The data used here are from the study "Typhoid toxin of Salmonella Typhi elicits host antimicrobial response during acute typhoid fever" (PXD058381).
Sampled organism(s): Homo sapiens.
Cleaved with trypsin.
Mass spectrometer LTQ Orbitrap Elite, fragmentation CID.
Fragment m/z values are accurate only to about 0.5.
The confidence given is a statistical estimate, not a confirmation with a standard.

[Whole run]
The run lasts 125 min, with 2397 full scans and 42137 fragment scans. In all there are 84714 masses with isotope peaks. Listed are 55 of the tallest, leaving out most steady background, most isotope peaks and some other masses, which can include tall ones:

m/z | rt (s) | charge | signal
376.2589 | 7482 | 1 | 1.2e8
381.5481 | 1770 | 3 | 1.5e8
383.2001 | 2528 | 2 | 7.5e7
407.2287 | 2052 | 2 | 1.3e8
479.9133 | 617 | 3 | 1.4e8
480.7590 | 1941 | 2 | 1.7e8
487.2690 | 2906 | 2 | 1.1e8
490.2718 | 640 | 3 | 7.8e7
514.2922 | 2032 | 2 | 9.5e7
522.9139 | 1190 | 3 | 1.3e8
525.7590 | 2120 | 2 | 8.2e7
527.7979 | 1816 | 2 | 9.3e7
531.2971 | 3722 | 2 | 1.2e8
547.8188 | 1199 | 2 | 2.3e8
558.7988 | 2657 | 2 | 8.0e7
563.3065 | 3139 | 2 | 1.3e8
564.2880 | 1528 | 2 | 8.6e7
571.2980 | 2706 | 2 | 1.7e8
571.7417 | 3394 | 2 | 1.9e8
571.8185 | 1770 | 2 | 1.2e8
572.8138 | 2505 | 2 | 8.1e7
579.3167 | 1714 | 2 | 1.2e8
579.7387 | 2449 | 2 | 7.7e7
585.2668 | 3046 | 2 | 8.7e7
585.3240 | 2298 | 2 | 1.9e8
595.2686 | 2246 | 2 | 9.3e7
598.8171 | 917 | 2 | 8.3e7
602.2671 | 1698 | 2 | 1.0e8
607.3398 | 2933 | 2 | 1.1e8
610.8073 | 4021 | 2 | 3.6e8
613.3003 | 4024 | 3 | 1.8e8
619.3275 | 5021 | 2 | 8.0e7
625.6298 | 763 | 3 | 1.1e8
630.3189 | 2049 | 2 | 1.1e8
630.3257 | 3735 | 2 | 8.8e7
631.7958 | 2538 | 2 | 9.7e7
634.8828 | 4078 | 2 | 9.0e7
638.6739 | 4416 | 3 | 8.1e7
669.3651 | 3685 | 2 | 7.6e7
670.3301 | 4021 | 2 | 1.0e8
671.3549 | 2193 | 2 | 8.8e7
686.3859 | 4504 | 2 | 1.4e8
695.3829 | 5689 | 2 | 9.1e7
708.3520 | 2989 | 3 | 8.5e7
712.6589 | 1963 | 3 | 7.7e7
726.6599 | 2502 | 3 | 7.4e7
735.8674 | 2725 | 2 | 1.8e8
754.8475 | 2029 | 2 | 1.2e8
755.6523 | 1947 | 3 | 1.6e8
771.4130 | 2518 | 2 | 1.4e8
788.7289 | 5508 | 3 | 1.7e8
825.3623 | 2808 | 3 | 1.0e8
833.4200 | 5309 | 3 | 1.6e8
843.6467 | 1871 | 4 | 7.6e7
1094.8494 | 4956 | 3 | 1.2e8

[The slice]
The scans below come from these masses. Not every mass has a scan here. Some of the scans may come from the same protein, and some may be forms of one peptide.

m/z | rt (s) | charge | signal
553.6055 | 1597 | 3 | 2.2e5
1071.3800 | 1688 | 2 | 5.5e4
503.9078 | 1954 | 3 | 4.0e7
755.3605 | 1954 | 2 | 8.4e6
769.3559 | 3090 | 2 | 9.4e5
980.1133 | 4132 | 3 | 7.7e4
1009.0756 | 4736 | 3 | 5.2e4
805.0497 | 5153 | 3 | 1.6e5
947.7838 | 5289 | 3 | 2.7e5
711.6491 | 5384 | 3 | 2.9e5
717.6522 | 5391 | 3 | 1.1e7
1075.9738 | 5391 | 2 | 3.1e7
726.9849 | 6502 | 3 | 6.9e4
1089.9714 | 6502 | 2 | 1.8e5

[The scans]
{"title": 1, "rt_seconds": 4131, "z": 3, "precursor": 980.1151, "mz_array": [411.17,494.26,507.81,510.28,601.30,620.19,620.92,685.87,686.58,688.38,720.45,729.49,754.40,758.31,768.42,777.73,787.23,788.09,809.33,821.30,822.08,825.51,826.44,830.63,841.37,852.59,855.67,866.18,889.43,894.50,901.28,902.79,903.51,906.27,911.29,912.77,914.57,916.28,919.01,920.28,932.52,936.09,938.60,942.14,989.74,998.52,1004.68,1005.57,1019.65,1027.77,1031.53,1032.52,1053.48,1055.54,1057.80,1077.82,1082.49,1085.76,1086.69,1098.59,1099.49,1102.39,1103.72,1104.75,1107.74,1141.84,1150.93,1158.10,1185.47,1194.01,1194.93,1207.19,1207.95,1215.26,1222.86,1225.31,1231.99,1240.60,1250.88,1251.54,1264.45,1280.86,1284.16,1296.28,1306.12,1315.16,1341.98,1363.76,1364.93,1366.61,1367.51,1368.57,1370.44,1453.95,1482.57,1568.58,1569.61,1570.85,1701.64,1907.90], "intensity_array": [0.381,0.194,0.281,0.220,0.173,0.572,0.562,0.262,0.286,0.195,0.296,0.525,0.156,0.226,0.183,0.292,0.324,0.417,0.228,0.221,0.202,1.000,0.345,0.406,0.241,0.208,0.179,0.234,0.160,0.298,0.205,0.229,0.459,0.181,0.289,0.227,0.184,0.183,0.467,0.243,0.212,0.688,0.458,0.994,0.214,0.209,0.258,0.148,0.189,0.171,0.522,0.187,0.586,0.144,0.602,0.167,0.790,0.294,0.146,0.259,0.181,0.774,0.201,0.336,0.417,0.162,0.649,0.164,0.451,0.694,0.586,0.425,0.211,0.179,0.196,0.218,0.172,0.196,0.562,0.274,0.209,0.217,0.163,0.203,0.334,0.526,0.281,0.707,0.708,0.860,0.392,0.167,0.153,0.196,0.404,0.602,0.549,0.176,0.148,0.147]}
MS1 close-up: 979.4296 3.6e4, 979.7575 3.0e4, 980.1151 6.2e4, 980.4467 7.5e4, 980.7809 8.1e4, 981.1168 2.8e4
Candidate: (fo)-SPPEISHGVVAHMSDSYQYGEEVTYK
Est. probability: 45%
Other possibilities: S(fo)PPEISHGVVAHMSDSYQYGEEVTYK (30%)
From: Complement factor H (CFH, P08603), if the peptide is right
Annotation (first sequence): 825.51 y7 | 942.14 y25+++ | 1366.61 y11 | 1082.49 y19++ | 1102.39 b11 | 1363.76 y24++ | 1194.01 y21++ | 1150.93 y20++ or b21++ | 1057.80 b19++ | 1568.58 y13 | 1053.48 y18++ | 620.19 b12++ | 1250.88 y22++ | 1569.61 y13 isotope | 1315.16 y23++ or b24++ | 729.49 b14++ | 1031.53 b10 | 919.01 y15++ | 830.63 b16++ | 1367.51 y11 isotope | 411.17 y3 | 826.44 y7 isotope | 787.23 b15++ | 720.45 b14-H2O++ | 685.87 b13++ | 1098.59 y9-H2O | 758.31 b7-H2O | 510.28 y4 | 932.52 b9 | 1264.45 b23++ | 1032.52 b10 isotope | 768.42 y6 | 1099.49 y9-H2O isotope | 1215.26 b22++ | 1907.90 y16

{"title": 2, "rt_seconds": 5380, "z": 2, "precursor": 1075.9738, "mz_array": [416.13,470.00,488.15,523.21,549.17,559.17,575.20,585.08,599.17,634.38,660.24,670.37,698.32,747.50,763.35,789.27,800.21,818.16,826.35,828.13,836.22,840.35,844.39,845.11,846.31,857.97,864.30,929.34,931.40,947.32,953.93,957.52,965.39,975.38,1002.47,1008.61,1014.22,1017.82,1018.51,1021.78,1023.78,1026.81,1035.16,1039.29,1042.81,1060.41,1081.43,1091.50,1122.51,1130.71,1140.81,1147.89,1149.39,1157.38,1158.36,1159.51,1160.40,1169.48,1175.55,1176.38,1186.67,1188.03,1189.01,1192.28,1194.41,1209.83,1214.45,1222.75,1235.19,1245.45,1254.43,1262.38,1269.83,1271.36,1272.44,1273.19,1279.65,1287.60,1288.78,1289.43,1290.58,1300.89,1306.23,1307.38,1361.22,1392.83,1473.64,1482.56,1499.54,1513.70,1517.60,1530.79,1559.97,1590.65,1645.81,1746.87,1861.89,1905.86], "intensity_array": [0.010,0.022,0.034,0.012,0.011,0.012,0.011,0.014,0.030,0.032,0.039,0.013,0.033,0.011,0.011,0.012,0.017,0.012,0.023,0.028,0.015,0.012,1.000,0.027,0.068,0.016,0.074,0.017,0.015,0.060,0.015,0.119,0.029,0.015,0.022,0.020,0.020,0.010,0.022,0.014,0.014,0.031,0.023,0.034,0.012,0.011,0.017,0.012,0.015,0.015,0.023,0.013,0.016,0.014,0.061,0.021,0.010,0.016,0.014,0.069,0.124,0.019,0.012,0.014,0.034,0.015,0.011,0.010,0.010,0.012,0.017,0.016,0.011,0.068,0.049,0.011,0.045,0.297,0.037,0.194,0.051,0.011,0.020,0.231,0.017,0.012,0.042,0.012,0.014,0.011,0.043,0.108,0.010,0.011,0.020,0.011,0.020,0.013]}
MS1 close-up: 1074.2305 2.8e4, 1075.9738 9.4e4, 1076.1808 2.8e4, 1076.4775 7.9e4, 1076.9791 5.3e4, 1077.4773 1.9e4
Candidate: EC(cam)DTDGWTNDIPIC(cam)EVVK
Est. probability: 99%
From: Complement factor H (CFH, P08603)
Annotation: 844.39 y7 | 1287.60 y11 | 1307.38 b11 | 1289.43 b11-H2O | 1186.67 y10 | 957.52 y8 | 1530.79 y13 | 864.30 b7 | 1176.38 b10-H2O | 846.31 b7-H2O | 947.32 b8-H2O | 1517.60 b13 | 1473.64 y12 | 660.24 b6-H2O | 1288.78 y11 isotope | 488.15 b4-H2O | 1194.41 b10 | 634.38 y5 | 965.39 b8 | 826.35 y7-H2O | 1002.47 y17-H2O++ | 1645.81 y14

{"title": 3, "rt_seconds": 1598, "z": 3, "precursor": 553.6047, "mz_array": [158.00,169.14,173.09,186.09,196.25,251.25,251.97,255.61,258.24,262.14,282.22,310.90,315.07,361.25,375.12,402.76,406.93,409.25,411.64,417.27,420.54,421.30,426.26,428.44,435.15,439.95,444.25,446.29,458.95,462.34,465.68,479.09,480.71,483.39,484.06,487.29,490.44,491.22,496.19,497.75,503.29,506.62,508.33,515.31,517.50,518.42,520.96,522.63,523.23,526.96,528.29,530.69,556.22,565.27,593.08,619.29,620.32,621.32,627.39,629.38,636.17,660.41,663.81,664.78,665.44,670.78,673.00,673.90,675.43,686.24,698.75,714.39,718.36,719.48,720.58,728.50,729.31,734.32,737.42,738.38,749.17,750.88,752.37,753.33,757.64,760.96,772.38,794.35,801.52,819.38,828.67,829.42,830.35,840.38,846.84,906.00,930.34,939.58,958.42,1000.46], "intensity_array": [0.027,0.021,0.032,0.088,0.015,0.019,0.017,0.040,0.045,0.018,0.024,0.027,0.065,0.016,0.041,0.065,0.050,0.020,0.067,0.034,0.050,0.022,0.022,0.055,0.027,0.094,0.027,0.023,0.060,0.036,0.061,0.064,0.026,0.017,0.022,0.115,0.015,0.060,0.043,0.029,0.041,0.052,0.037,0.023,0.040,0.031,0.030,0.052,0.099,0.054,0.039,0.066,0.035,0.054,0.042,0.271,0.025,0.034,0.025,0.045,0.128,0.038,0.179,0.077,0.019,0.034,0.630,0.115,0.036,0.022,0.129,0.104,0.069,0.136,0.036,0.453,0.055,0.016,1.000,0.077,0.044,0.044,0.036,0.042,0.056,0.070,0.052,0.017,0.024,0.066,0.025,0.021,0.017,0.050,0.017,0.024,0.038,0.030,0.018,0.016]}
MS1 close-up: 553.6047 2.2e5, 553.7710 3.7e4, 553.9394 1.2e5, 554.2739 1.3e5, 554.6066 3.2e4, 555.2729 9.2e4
Candidate: GKEGW(diox)IHTVC(cam)INGR
Est. probability: 85%
From: Complement factor H (CFH, P08603)
Annotation: 737.42 y12++ | 673.00 y11++ | 728.50 y12-H2O++ | 619.29 y5 | 663.81 y11-H2O++ | 714.39 b12++ | 186.09 b2 | 718.36 y6 | 819.38 y7 | 315.07 b3 | 840.38 b7 | 620.32 y5 isotope | 686.24 b6-NH3

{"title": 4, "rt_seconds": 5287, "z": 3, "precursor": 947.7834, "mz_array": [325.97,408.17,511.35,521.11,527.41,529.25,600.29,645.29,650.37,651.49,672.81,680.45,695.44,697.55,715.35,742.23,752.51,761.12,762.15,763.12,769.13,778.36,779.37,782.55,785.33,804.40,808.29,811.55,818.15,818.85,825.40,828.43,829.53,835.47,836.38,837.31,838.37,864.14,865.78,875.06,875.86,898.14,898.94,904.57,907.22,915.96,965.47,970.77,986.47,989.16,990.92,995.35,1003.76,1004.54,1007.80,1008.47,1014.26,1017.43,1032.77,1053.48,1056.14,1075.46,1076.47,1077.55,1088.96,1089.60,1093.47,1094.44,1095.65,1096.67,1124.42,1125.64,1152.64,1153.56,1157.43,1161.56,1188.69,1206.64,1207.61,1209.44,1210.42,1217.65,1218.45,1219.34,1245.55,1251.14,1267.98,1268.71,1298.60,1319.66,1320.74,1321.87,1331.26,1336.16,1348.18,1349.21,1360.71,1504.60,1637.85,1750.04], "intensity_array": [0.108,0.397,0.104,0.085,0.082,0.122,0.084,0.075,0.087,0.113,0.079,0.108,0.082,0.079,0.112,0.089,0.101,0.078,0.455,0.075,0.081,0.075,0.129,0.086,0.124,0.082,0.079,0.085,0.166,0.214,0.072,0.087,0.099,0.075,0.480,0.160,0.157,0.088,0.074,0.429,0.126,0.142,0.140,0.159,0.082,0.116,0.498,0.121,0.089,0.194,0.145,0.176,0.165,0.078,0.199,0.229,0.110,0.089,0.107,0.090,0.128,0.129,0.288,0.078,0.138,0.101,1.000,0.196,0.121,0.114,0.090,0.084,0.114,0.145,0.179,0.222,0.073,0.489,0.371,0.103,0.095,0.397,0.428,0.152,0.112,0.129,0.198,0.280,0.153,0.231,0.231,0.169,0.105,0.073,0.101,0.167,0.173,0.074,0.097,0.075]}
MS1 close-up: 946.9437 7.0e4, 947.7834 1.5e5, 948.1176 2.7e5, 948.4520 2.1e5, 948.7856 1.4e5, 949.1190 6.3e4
Candidate: DGEKVSVLC(cam)QENYLIQEGEEITC(cam)K
Est. probability: 99%
From: Complement factor H (CFH, P08603)
Annotation: 1093.47 y9 | 965.47 y8 | 1206.64 y10 or y20++ | 836.38 y7 | 762.15 b13++ | 875.06 b15++ | 408.17 y3 | 1217.65 b21++ | 1076.47 y9-NH3 | 1320.74 y11 isotope | 1319.66 y11 | 818.85 b14++ | 1007.80 y16++ | 1094.44 y9 isotope | 1003.76 b17++ | 837.31 y7 isotope | 779.37 y6 | 1075.46 y9-H2O | 529.25 b5 | 1245.55 b11 | 715.35 b7 | 680.45 b12++ | 511.35 b5-H2O | 1348.18 b23++ | 828.43 b8 | 650.37 y5 | 1077.55 y9-NH3 isotope | 1504.60 b13-H2O | 865.78 b15-H2O++ | 1188.69 y10-H2O

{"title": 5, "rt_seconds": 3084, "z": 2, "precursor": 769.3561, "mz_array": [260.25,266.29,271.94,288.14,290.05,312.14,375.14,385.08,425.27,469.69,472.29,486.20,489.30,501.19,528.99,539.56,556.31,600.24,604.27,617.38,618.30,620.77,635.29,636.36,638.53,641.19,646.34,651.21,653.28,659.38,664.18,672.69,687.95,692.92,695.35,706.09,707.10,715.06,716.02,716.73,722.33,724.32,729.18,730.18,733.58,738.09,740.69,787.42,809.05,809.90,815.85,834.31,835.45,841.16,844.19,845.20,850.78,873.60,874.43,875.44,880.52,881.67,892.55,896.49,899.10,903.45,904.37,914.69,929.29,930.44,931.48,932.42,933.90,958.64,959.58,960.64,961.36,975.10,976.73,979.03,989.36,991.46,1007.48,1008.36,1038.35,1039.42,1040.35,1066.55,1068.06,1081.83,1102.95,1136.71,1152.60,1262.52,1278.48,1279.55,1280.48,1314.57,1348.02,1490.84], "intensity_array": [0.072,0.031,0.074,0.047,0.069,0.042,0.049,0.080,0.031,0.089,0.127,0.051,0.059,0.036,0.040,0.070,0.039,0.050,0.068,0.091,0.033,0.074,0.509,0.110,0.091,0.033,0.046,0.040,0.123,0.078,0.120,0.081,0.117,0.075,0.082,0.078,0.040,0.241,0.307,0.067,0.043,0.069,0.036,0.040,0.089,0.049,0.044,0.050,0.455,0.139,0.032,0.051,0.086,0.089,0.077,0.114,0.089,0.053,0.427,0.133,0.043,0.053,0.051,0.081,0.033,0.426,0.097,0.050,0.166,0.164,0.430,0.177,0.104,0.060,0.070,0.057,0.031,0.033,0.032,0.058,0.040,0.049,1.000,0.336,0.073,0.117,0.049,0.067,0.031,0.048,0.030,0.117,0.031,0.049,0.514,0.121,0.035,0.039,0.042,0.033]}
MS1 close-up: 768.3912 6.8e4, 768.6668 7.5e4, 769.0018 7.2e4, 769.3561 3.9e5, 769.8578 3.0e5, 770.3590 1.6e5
Candidate: (fo)-C(cam)TLKPC(cam)DYPDIK
Est. probability: 85%
From: Complement factor H (CFH, P08603)
Annotation: 1007.48 y8 | 1278.48 b10 | 635.29 y5 | 903.45 b7 | 1008.36 y8 isotope | 472.29 y4 | 1279.55 b10 isotope | 636.36 y5 isotope | 904.37 b7 isotope | 617.38 y5-H2O | 385.08 b3-H2O | 271.94 b2-H2O | 260.25 y2 | 290.05 b2 | 1066.55 b8 | 892.55 y7-H2O | 600.24 a5 | 989.36 y8-H2O

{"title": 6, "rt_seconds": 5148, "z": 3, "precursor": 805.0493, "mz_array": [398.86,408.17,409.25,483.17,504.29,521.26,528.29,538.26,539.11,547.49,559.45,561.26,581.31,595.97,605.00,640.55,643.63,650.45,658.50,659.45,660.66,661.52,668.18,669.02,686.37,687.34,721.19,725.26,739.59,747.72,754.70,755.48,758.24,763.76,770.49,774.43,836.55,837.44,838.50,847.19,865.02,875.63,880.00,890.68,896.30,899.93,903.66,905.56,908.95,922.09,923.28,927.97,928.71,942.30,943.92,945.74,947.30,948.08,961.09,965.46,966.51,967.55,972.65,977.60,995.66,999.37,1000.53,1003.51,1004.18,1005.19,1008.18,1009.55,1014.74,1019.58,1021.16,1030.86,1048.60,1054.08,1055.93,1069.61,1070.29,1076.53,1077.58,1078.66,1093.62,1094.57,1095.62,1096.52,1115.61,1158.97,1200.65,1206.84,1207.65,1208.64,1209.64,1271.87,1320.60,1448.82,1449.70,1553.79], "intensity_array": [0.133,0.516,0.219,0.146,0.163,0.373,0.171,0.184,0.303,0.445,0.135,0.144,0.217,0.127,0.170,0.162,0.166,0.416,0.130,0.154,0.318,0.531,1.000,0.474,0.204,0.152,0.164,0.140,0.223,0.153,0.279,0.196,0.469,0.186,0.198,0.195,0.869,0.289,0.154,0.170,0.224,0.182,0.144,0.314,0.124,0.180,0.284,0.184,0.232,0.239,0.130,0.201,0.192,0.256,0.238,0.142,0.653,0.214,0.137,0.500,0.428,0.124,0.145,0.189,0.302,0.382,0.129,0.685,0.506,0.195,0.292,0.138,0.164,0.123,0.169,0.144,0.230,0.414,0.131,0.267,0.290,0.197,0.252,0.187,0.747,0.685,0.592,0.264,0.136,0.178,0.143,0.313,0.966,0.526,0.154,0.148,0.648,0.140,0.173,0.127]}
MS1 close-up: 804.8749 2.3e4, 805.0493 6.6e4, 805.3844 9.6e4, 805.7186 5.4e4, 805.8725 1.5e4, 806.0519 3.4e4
Against scan 4, this peptide measures about 428.20 Da lighter. Recurring here: scan 4's y3, y5, y7, y8 and y16++. Moved by the same mass, divided by the ion's charge: that scan's b15++ to 660.66 (b11++ here), b21++ to 1003.51 (b17++ here).
Candidate: VSVLC(cam)QENYLIQ(deam)EGEEITC(cam)K
Est. probability: 55%
Other possibilities: VSVLC(cam)QEN(deam)YLIQEGEEITC(cam)K (35%)
From: Complement factor H (CFH, P08603)
Annotation (first sequence): 1207.65 y10 | 836.55 y7 | 1093.62 b9 | 1003.51 b17++ | 947.30 b16++ | 1320.60 y11 | 1208.64 y10 isotope | 408.17 y3 | 965.46 y8 | 650.45 y5 | 1054.08 b18++ | 521.26 y4 | 660.66 b11++ | 1206.84 b10 | 1008.18 y16++ | 837.44 y7 isotope | 1077.58 y9-NH3 | 927.97 y15++ | 1076.53 b9-NH3 or y9-H2O | 1078.66 y9-NH3 isotope | 504.29 y4-NH3 | 725.26 b12++ | 1448.82 b12 | 559.45 b5

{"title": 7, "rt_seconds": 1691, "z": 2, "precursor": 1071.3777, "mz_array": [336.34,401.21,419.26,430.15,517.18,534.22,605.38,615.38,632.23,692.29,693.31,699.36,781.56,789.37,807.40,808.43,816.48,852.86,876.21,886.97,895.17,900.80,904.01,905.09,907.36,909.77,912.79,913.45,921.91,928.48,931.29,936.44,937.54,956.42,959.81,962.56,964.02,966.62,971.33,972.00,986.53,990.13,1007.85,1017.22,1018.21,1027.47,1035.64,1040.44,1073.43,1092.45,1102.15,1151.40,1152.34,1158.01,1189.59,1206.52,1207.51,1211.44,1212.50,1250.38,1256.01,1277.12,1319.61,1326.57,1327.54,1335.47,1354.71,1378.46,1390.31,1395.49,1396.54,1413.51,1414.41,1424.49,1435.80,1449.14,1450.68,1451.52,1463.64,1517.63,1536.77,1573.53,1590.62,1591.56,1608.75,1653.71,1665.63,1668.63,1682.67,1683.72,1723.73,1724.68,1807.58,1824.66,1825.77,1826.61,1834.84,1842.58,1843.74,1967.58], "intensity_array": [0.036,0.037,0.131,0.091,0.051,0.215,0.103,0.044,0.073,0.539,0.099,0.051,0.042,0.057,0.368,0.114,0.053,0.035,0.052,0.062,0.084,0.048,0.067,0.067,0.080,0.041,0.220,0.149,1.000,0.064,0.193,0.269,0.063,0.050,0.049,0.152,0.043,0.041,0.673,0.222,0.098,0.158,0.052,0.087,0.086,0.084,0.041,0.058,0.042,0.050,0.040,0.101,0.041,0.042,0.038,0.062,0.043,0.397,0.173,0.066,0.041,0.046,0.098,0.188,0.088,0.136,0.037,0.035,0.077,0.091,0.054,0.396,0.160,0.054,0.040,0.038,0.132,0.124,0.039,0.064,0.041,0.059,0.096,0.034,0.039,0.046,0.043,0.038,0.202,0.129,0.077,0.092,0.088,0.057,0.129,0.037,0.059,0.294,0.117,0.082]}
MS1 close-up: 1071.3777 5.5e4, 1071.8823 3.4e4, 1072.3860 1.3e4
Candidate: SLVC(cam)N(-nh3)GDSDC(cam)DEDSADEDR
Est. probability: 70%
From: Complement component C7 (C7, P10643), if the peptide is right
Annotation: 921.91 y16++ | 971.33 y17++ | 692.29 y6 | 1211.44 y10 | 1413.51 y12 | 807.40 y7 | 1842.58 y16 | 936.44 y8 | 912.79 y16-H2O++ | 534.22 y4 | 1682.67 y15 | 931.29 b9 | 1326.57 y11 | 1212.50 y10 isotope | 1414.41 y12 isotope | 962.56 y17-H2O++ | 1335.47 b12 | 419.26 y3 | 1683.72 y15 isotope | 1843.74 y16 isotope | 808.43 y7 isotope | 605.38 y5 | 693.31 y6 isotope | 1590.62 b15-H2O | 1724.68 b16 isotope | 1395.49 y12-H2O | 1327.54 y11 isotope | 1967.58 b18 | 1723.73 b16 | 937.54 y8 isotope | 1206.52 b11 | 789.37 y7-H2O | 816.48 b8 | 1207.51 b11 isotope | 1665.63 y15-NH3 | 1073.43 b10-H2O | 401.21 y3-H2O

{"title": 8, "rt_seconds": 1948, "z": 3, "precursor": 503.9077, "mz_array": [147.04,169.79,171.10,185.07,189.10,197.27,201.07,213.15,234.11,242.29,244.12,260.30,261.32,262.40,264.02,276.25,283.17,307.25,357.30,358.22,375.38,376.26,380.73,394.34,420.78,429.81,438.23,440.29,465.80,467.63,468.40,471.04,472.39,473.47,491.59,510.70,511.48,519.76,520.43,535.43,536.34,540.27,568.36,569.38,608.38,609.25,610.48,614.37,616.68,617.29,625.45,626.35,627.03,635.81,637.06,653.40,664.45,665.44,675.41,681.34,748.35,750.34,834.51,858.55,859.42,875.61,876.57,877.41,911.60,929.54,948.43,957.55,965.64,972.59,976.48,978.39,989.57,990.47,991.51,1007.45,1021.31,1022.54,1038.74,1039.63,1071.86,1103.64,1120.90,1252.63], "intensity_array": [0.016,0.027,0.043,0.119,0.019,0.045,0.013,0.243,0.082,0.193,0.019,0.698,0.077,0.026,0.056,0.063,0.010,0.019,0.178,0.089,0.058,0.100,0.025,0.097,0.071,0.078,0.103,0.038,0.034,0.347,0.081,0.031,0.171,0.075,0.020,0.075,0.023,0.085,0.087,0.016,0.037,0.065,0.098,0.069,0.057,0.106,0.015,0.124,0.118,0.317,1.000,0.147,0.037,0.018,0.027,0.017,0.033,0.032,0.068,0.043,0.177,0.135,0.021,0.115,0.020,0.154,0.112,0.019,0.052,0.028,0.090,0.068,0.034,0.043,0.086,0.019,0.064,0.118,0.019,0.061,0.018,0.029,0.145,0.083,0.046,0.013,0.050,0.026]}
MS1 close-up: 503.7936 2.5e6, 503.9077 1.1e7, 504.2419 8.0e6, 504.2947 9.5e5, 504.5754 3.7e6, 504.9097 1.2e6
Relative to scan 5, this peptide measures about 28.00 Da lighter. Recurring here: scan 5's y2, y4 and y8. Moved by the same mass: that scan's b7 to 875.61, b8 to 1038.74.
Candidate: C(cam)TLKPC(cam)DYPDIK
Est. probability: 99%
From: Complement factor H (CFH, P08603)
Annotation: 260.30 y2 | 242.29 y2-H2O | 357.30 b3-H2O or y3-H2O | 472.39 y4 | 875.61 b7 | 1038.74 b8 | 750.34 y6 | 990.47 y8-NH3 | 438.23 b7++ | 568.36 b9++ or y9++ | 519.76 b8++ | 1039.63 b8 isotope | 234.11 a2 | 473.47 y4 isotope | 675.41 y11++ | 989.57 y8-H2O | 1007.45 y8 | 380.73 b6++ | 991.51 y8-NH3 isotope

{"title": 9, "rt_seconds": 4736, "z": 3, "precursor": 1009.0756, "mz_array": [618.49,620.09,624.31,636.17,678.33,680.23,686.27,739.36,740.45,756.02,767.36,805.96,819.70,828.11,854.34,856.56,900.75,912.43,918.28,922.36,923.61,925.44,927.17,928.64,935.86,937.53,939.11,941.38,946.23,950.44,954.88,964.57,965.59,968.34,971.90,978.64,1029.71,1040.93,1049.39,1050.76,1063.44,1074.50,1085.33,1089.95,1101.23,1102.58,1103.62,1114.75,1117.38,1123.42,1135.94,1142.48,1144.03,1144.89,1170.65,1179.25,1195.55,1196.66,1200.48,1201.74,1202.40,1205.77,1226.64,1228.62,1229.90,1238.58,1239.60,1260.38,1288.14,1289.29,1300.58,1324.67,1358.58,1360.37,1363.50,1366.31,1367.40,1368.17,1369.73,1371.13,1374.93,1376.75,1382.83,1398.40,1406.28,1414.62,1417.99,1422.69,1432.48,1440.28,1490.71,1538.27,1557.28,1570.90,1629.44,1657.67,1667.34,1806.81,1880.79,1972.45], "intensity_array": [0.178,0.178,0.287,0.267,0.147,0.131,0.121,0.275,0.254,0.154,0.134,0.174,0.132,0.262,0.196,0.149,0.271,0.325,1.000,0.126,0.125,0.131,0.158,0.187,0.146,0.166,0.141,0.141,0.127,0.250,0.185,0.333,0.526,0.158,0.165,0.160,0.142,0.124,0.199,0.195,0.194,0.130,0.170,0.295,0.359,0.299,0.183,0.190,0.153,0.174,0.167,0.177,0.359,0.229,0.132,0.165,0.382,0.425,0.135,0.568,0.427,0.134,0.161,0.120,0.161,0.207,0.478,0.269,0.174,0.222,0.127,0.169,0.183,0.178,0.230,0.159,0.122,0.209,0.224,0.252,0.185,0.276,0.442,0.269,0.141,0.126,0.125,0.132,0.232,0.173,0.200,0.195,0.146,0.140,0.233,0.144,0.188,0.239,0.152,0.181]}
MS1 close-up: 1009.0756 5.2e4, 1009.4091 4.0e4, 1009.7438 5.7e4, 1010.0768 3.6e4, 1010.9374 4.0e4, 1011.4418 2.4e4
Candidate: (fo)-FVC(cam)NSGYKIEGDEEMHC(cam)SDDGFWSK
Est. probability: 80%
From: Complement factor H (CFH, P08603), if the peptide is right
Annotation: 1201.74 b20++ | 1195.55 y20++ | 1144.03 b19++ | 1101.23 y9 | 964.57 y16++ | 624.31 y5 | 739.36 y6 | 1398.40 b12 | 636.17 b5 | 1238.58 y10 | 854.34 y7 | 1440.28 b24++ | 1085.33 y18++ | 1226.64 b10 | 1229.90 b21++ or y21-H2O++ | 941.38 y8

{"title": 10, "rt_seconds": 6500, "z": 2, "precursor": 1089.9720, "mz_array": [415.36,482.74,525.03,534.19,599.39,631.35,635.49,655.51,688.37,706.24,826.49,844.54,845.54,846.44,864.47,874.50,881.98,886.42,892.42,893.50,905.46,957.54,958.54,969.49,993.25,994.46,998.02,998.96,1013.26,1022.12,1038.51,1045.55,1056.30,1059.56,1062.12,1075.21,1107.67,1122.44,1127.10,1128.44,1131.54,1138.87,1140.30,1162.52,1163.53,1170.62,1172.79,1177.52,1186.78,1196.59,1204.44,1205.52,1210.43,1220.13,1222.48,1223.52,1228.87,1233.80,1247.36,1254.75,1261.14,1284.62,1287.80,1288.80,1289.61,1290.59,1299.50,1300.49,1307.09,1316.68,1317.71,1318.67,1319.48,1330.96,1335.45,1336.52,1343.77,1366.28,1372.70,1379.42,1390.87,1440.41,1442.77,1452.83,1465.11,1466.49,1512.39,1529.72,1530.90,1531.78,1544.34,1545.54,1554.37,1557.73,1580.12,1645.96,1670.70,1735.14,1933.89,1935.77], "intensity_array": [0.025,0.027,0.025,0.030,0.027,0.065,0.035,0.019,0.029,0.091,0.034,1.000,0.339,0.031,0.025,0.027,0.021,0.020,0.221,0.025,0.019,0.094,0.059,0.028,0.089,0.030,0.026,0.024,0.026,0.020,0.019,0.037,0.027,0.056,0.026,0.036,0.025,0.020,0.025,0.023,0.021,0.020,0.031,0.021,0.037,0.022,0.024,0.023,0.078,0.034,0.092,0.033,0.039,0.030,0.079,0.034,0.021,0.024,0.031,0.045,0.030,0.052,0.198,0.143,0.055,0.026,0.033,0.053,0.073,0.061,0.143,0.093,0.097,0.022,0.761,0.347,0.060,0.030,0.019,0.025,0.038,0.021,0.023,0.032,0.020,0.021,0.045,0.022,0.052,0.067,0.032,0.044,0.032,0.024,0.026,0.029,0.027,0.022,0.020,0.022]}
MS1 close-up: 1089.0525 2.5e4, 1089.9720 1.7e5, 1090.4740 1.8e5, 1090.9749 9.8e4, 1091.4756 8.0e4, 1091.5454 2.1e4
Against scan 2, the neutral mass is about 28.00 Da heavier. Shared peaks include scan 2's y7, y8, y10, y11, y13 and y14. Moved by the same mass: scan 2's b7 to 892.42, b8 to 993.25, b10 to 1222.48, b11 to 1335.45, b13 to 1545.54.
Candidate: (fo)-EC(cam)DTDGWTNDIPIC(cam)EVVK
Est. probability: 90%
From: Complement factor H (CFH, P08603)
Annotation: 844.54 y7 | 1335.45 b11 | 1336.52 b11 isotope | 845.54 y7 isotope | 892.42 b7 | 1287.80 y11 | 1288.80 y11 isotope | 1317.71 b11-H2O | 957.54 y8 | 1318.67 b11-H2O isotope | 1204.44 b10-H2O | 706.24 b6 | 993.25 b8 | 1222.48 b10 | 1186.78 y10 | 631.35 b5-H2O | 958.54 y8 isotope | 1530.90 y13 | 1545.54 b13 | 826.49 y7-H2O | 1223.52 b10 isotope | 534.19 b4 | 688.37 b6-H2O | 1645.96 y14 | 893.50 b7 isotope | 864.47 a7 | 1933.89 b16

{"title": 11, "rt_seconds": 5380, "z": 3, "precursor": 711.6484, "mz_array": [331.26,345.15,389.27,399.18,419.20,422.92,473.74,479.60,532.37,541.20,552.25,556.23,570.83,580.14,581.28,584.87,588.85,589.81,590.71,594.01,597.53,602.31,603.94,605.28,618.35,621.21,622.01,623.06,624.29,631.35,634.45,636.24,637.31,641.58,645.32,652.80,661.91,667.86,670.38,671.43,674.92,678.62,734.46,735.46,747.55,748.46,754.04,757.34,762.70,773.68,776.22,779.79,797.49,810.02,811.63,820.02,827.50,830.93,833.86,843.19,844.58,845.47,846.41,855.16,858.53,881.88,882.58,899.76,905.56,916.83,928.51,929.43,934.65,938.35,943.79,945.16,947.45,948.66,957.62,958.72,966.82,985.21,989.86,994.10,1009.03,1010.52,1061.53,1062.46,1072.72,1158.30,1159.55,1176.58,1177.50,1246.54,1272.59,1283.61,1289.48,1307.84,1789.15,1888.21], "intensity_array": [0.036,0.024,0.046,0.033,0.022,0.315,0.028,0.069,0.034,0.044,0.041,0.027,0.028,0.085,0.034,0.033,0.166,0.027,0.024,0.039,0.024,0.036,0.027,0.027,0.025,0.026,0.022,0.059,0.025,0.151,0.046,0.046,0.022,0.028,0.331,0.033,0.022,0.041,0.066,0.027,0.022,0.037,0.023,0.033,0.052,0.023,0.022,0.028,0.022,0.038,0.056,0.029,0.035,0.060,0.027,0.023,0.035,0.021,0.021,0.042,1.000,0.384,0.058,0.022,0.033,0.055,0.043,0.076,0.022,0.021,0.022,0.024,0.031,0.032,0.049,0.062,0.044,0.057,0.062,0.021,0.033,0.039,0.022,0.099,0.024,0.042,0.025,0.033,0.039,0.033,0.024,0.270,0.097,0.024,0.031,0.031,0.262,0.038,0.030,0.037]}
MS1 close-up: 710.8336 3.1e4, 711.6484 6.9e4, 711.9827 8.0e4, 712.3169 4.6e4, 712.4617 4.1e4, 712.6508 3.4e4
Candidate: EC(cam)DTDGWT(-h2o)NDIPIC(cam)EVVK
Est. probability: 45%
Other possibilities: EC(cam)DTDGWTND(-h2o)IPIC(cam)EVVK (20%); EC(cam)D(-h2o)TDGWTNDIPIC(cam)EVVK (10%); EC(cam)DTD(-h2o)GWTNDIPIC(cam)EVVK (10%)
From: Complement factor H (CFH, P08603), if the peptide is right
Annotation (first sequence): 844.58 y7 | 845.47 y7 isotope | 645.32 b11++ | 422.92 y7++ | 1176.58 b10 | 1289.48 b11 | 588.85 b10++ | 994.10 b17++ | 1177.50 b10 isotope | 580.14 b10-H2O++ | 957.62 y8 | 747.55 y6 | 634.45 y5 | 947.45 b8 | 594.01 y10++ | 1072.72 y9 | 827.50 y7-NH3 | 1272.59 b11-NH3 | 621.21 b5 | 1061.53 b9 | 929.43 b8-H2O | 748.46 y6 isotope | 958.72 y8 isotope

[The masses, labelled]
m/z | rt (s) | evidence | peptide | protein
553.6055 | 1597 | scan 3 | GKEGW(diox)IHTVC(cam)INGR | CFH
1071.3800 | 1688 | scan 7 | SLVC(cam)N(-nh3)GDSDC(cam)DEDSADEDR (uncertain) | C7, if the peptide is right
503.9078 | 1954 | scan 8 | C(cam)TLKPC(cam)DYPDIK | CFH
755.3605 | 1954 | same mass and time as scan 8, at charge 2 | C(cam)TLKPC(cam)DYPDIK | CFH
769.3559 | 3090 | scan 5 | (fo)-C(cam)TLKPC(cam)DYPDIK | CFH
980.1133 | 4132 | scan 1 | (fo)-SPPEISHGVVAHMSDSYQYGEEVTYK (only a guess) | CFH, if the peptide is right
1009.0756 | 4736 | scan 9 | (fo)-FVC(cam)NSGYKIEGDEEMHC(cam)SDDGFWSK (uncertain) | CFH, if the peptide is right
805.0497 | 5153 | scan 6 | VSVLC(cam)QENYLIQ(deam)EGEEITC(cam)K (site uncertain) | CFH
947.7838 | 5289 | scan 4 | DGEKVSVLC(cam)QENYLIQEGEEITC(cam)K | CFH
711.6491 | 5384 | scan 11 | EC(cam)DTDGWT(-h2o)NDIPIC(cam)EVVK (only a guess) | CFH, if the peptide is right
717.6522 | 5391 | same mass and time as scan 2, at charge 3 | EC(cam)DTDGWTNDIPIC(cam)EVVK | CFH
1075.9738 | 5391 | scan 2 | EC(cam)DTDGWTNDIPIC(cam)EVVK | CFH
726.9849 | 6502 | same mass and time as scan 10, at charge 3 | (fo)-EC(cam)DTDGWTNDIPIC(cam)EVVK | CFH
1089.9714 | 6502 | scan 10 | (fo)-EC(cam)DTDGWTNDIPIC(cam)EVVK | CFH

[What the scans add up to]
- Scans 2, 3, 4, 5, 6, 8 and 10: 5 peptides of Complement factor H (CFH, P08603). These scans cover residues 128-145, 320-331, 783-796 and 831-854 of its 1231 residues. Scans 1, 9 and 11 may belong here too.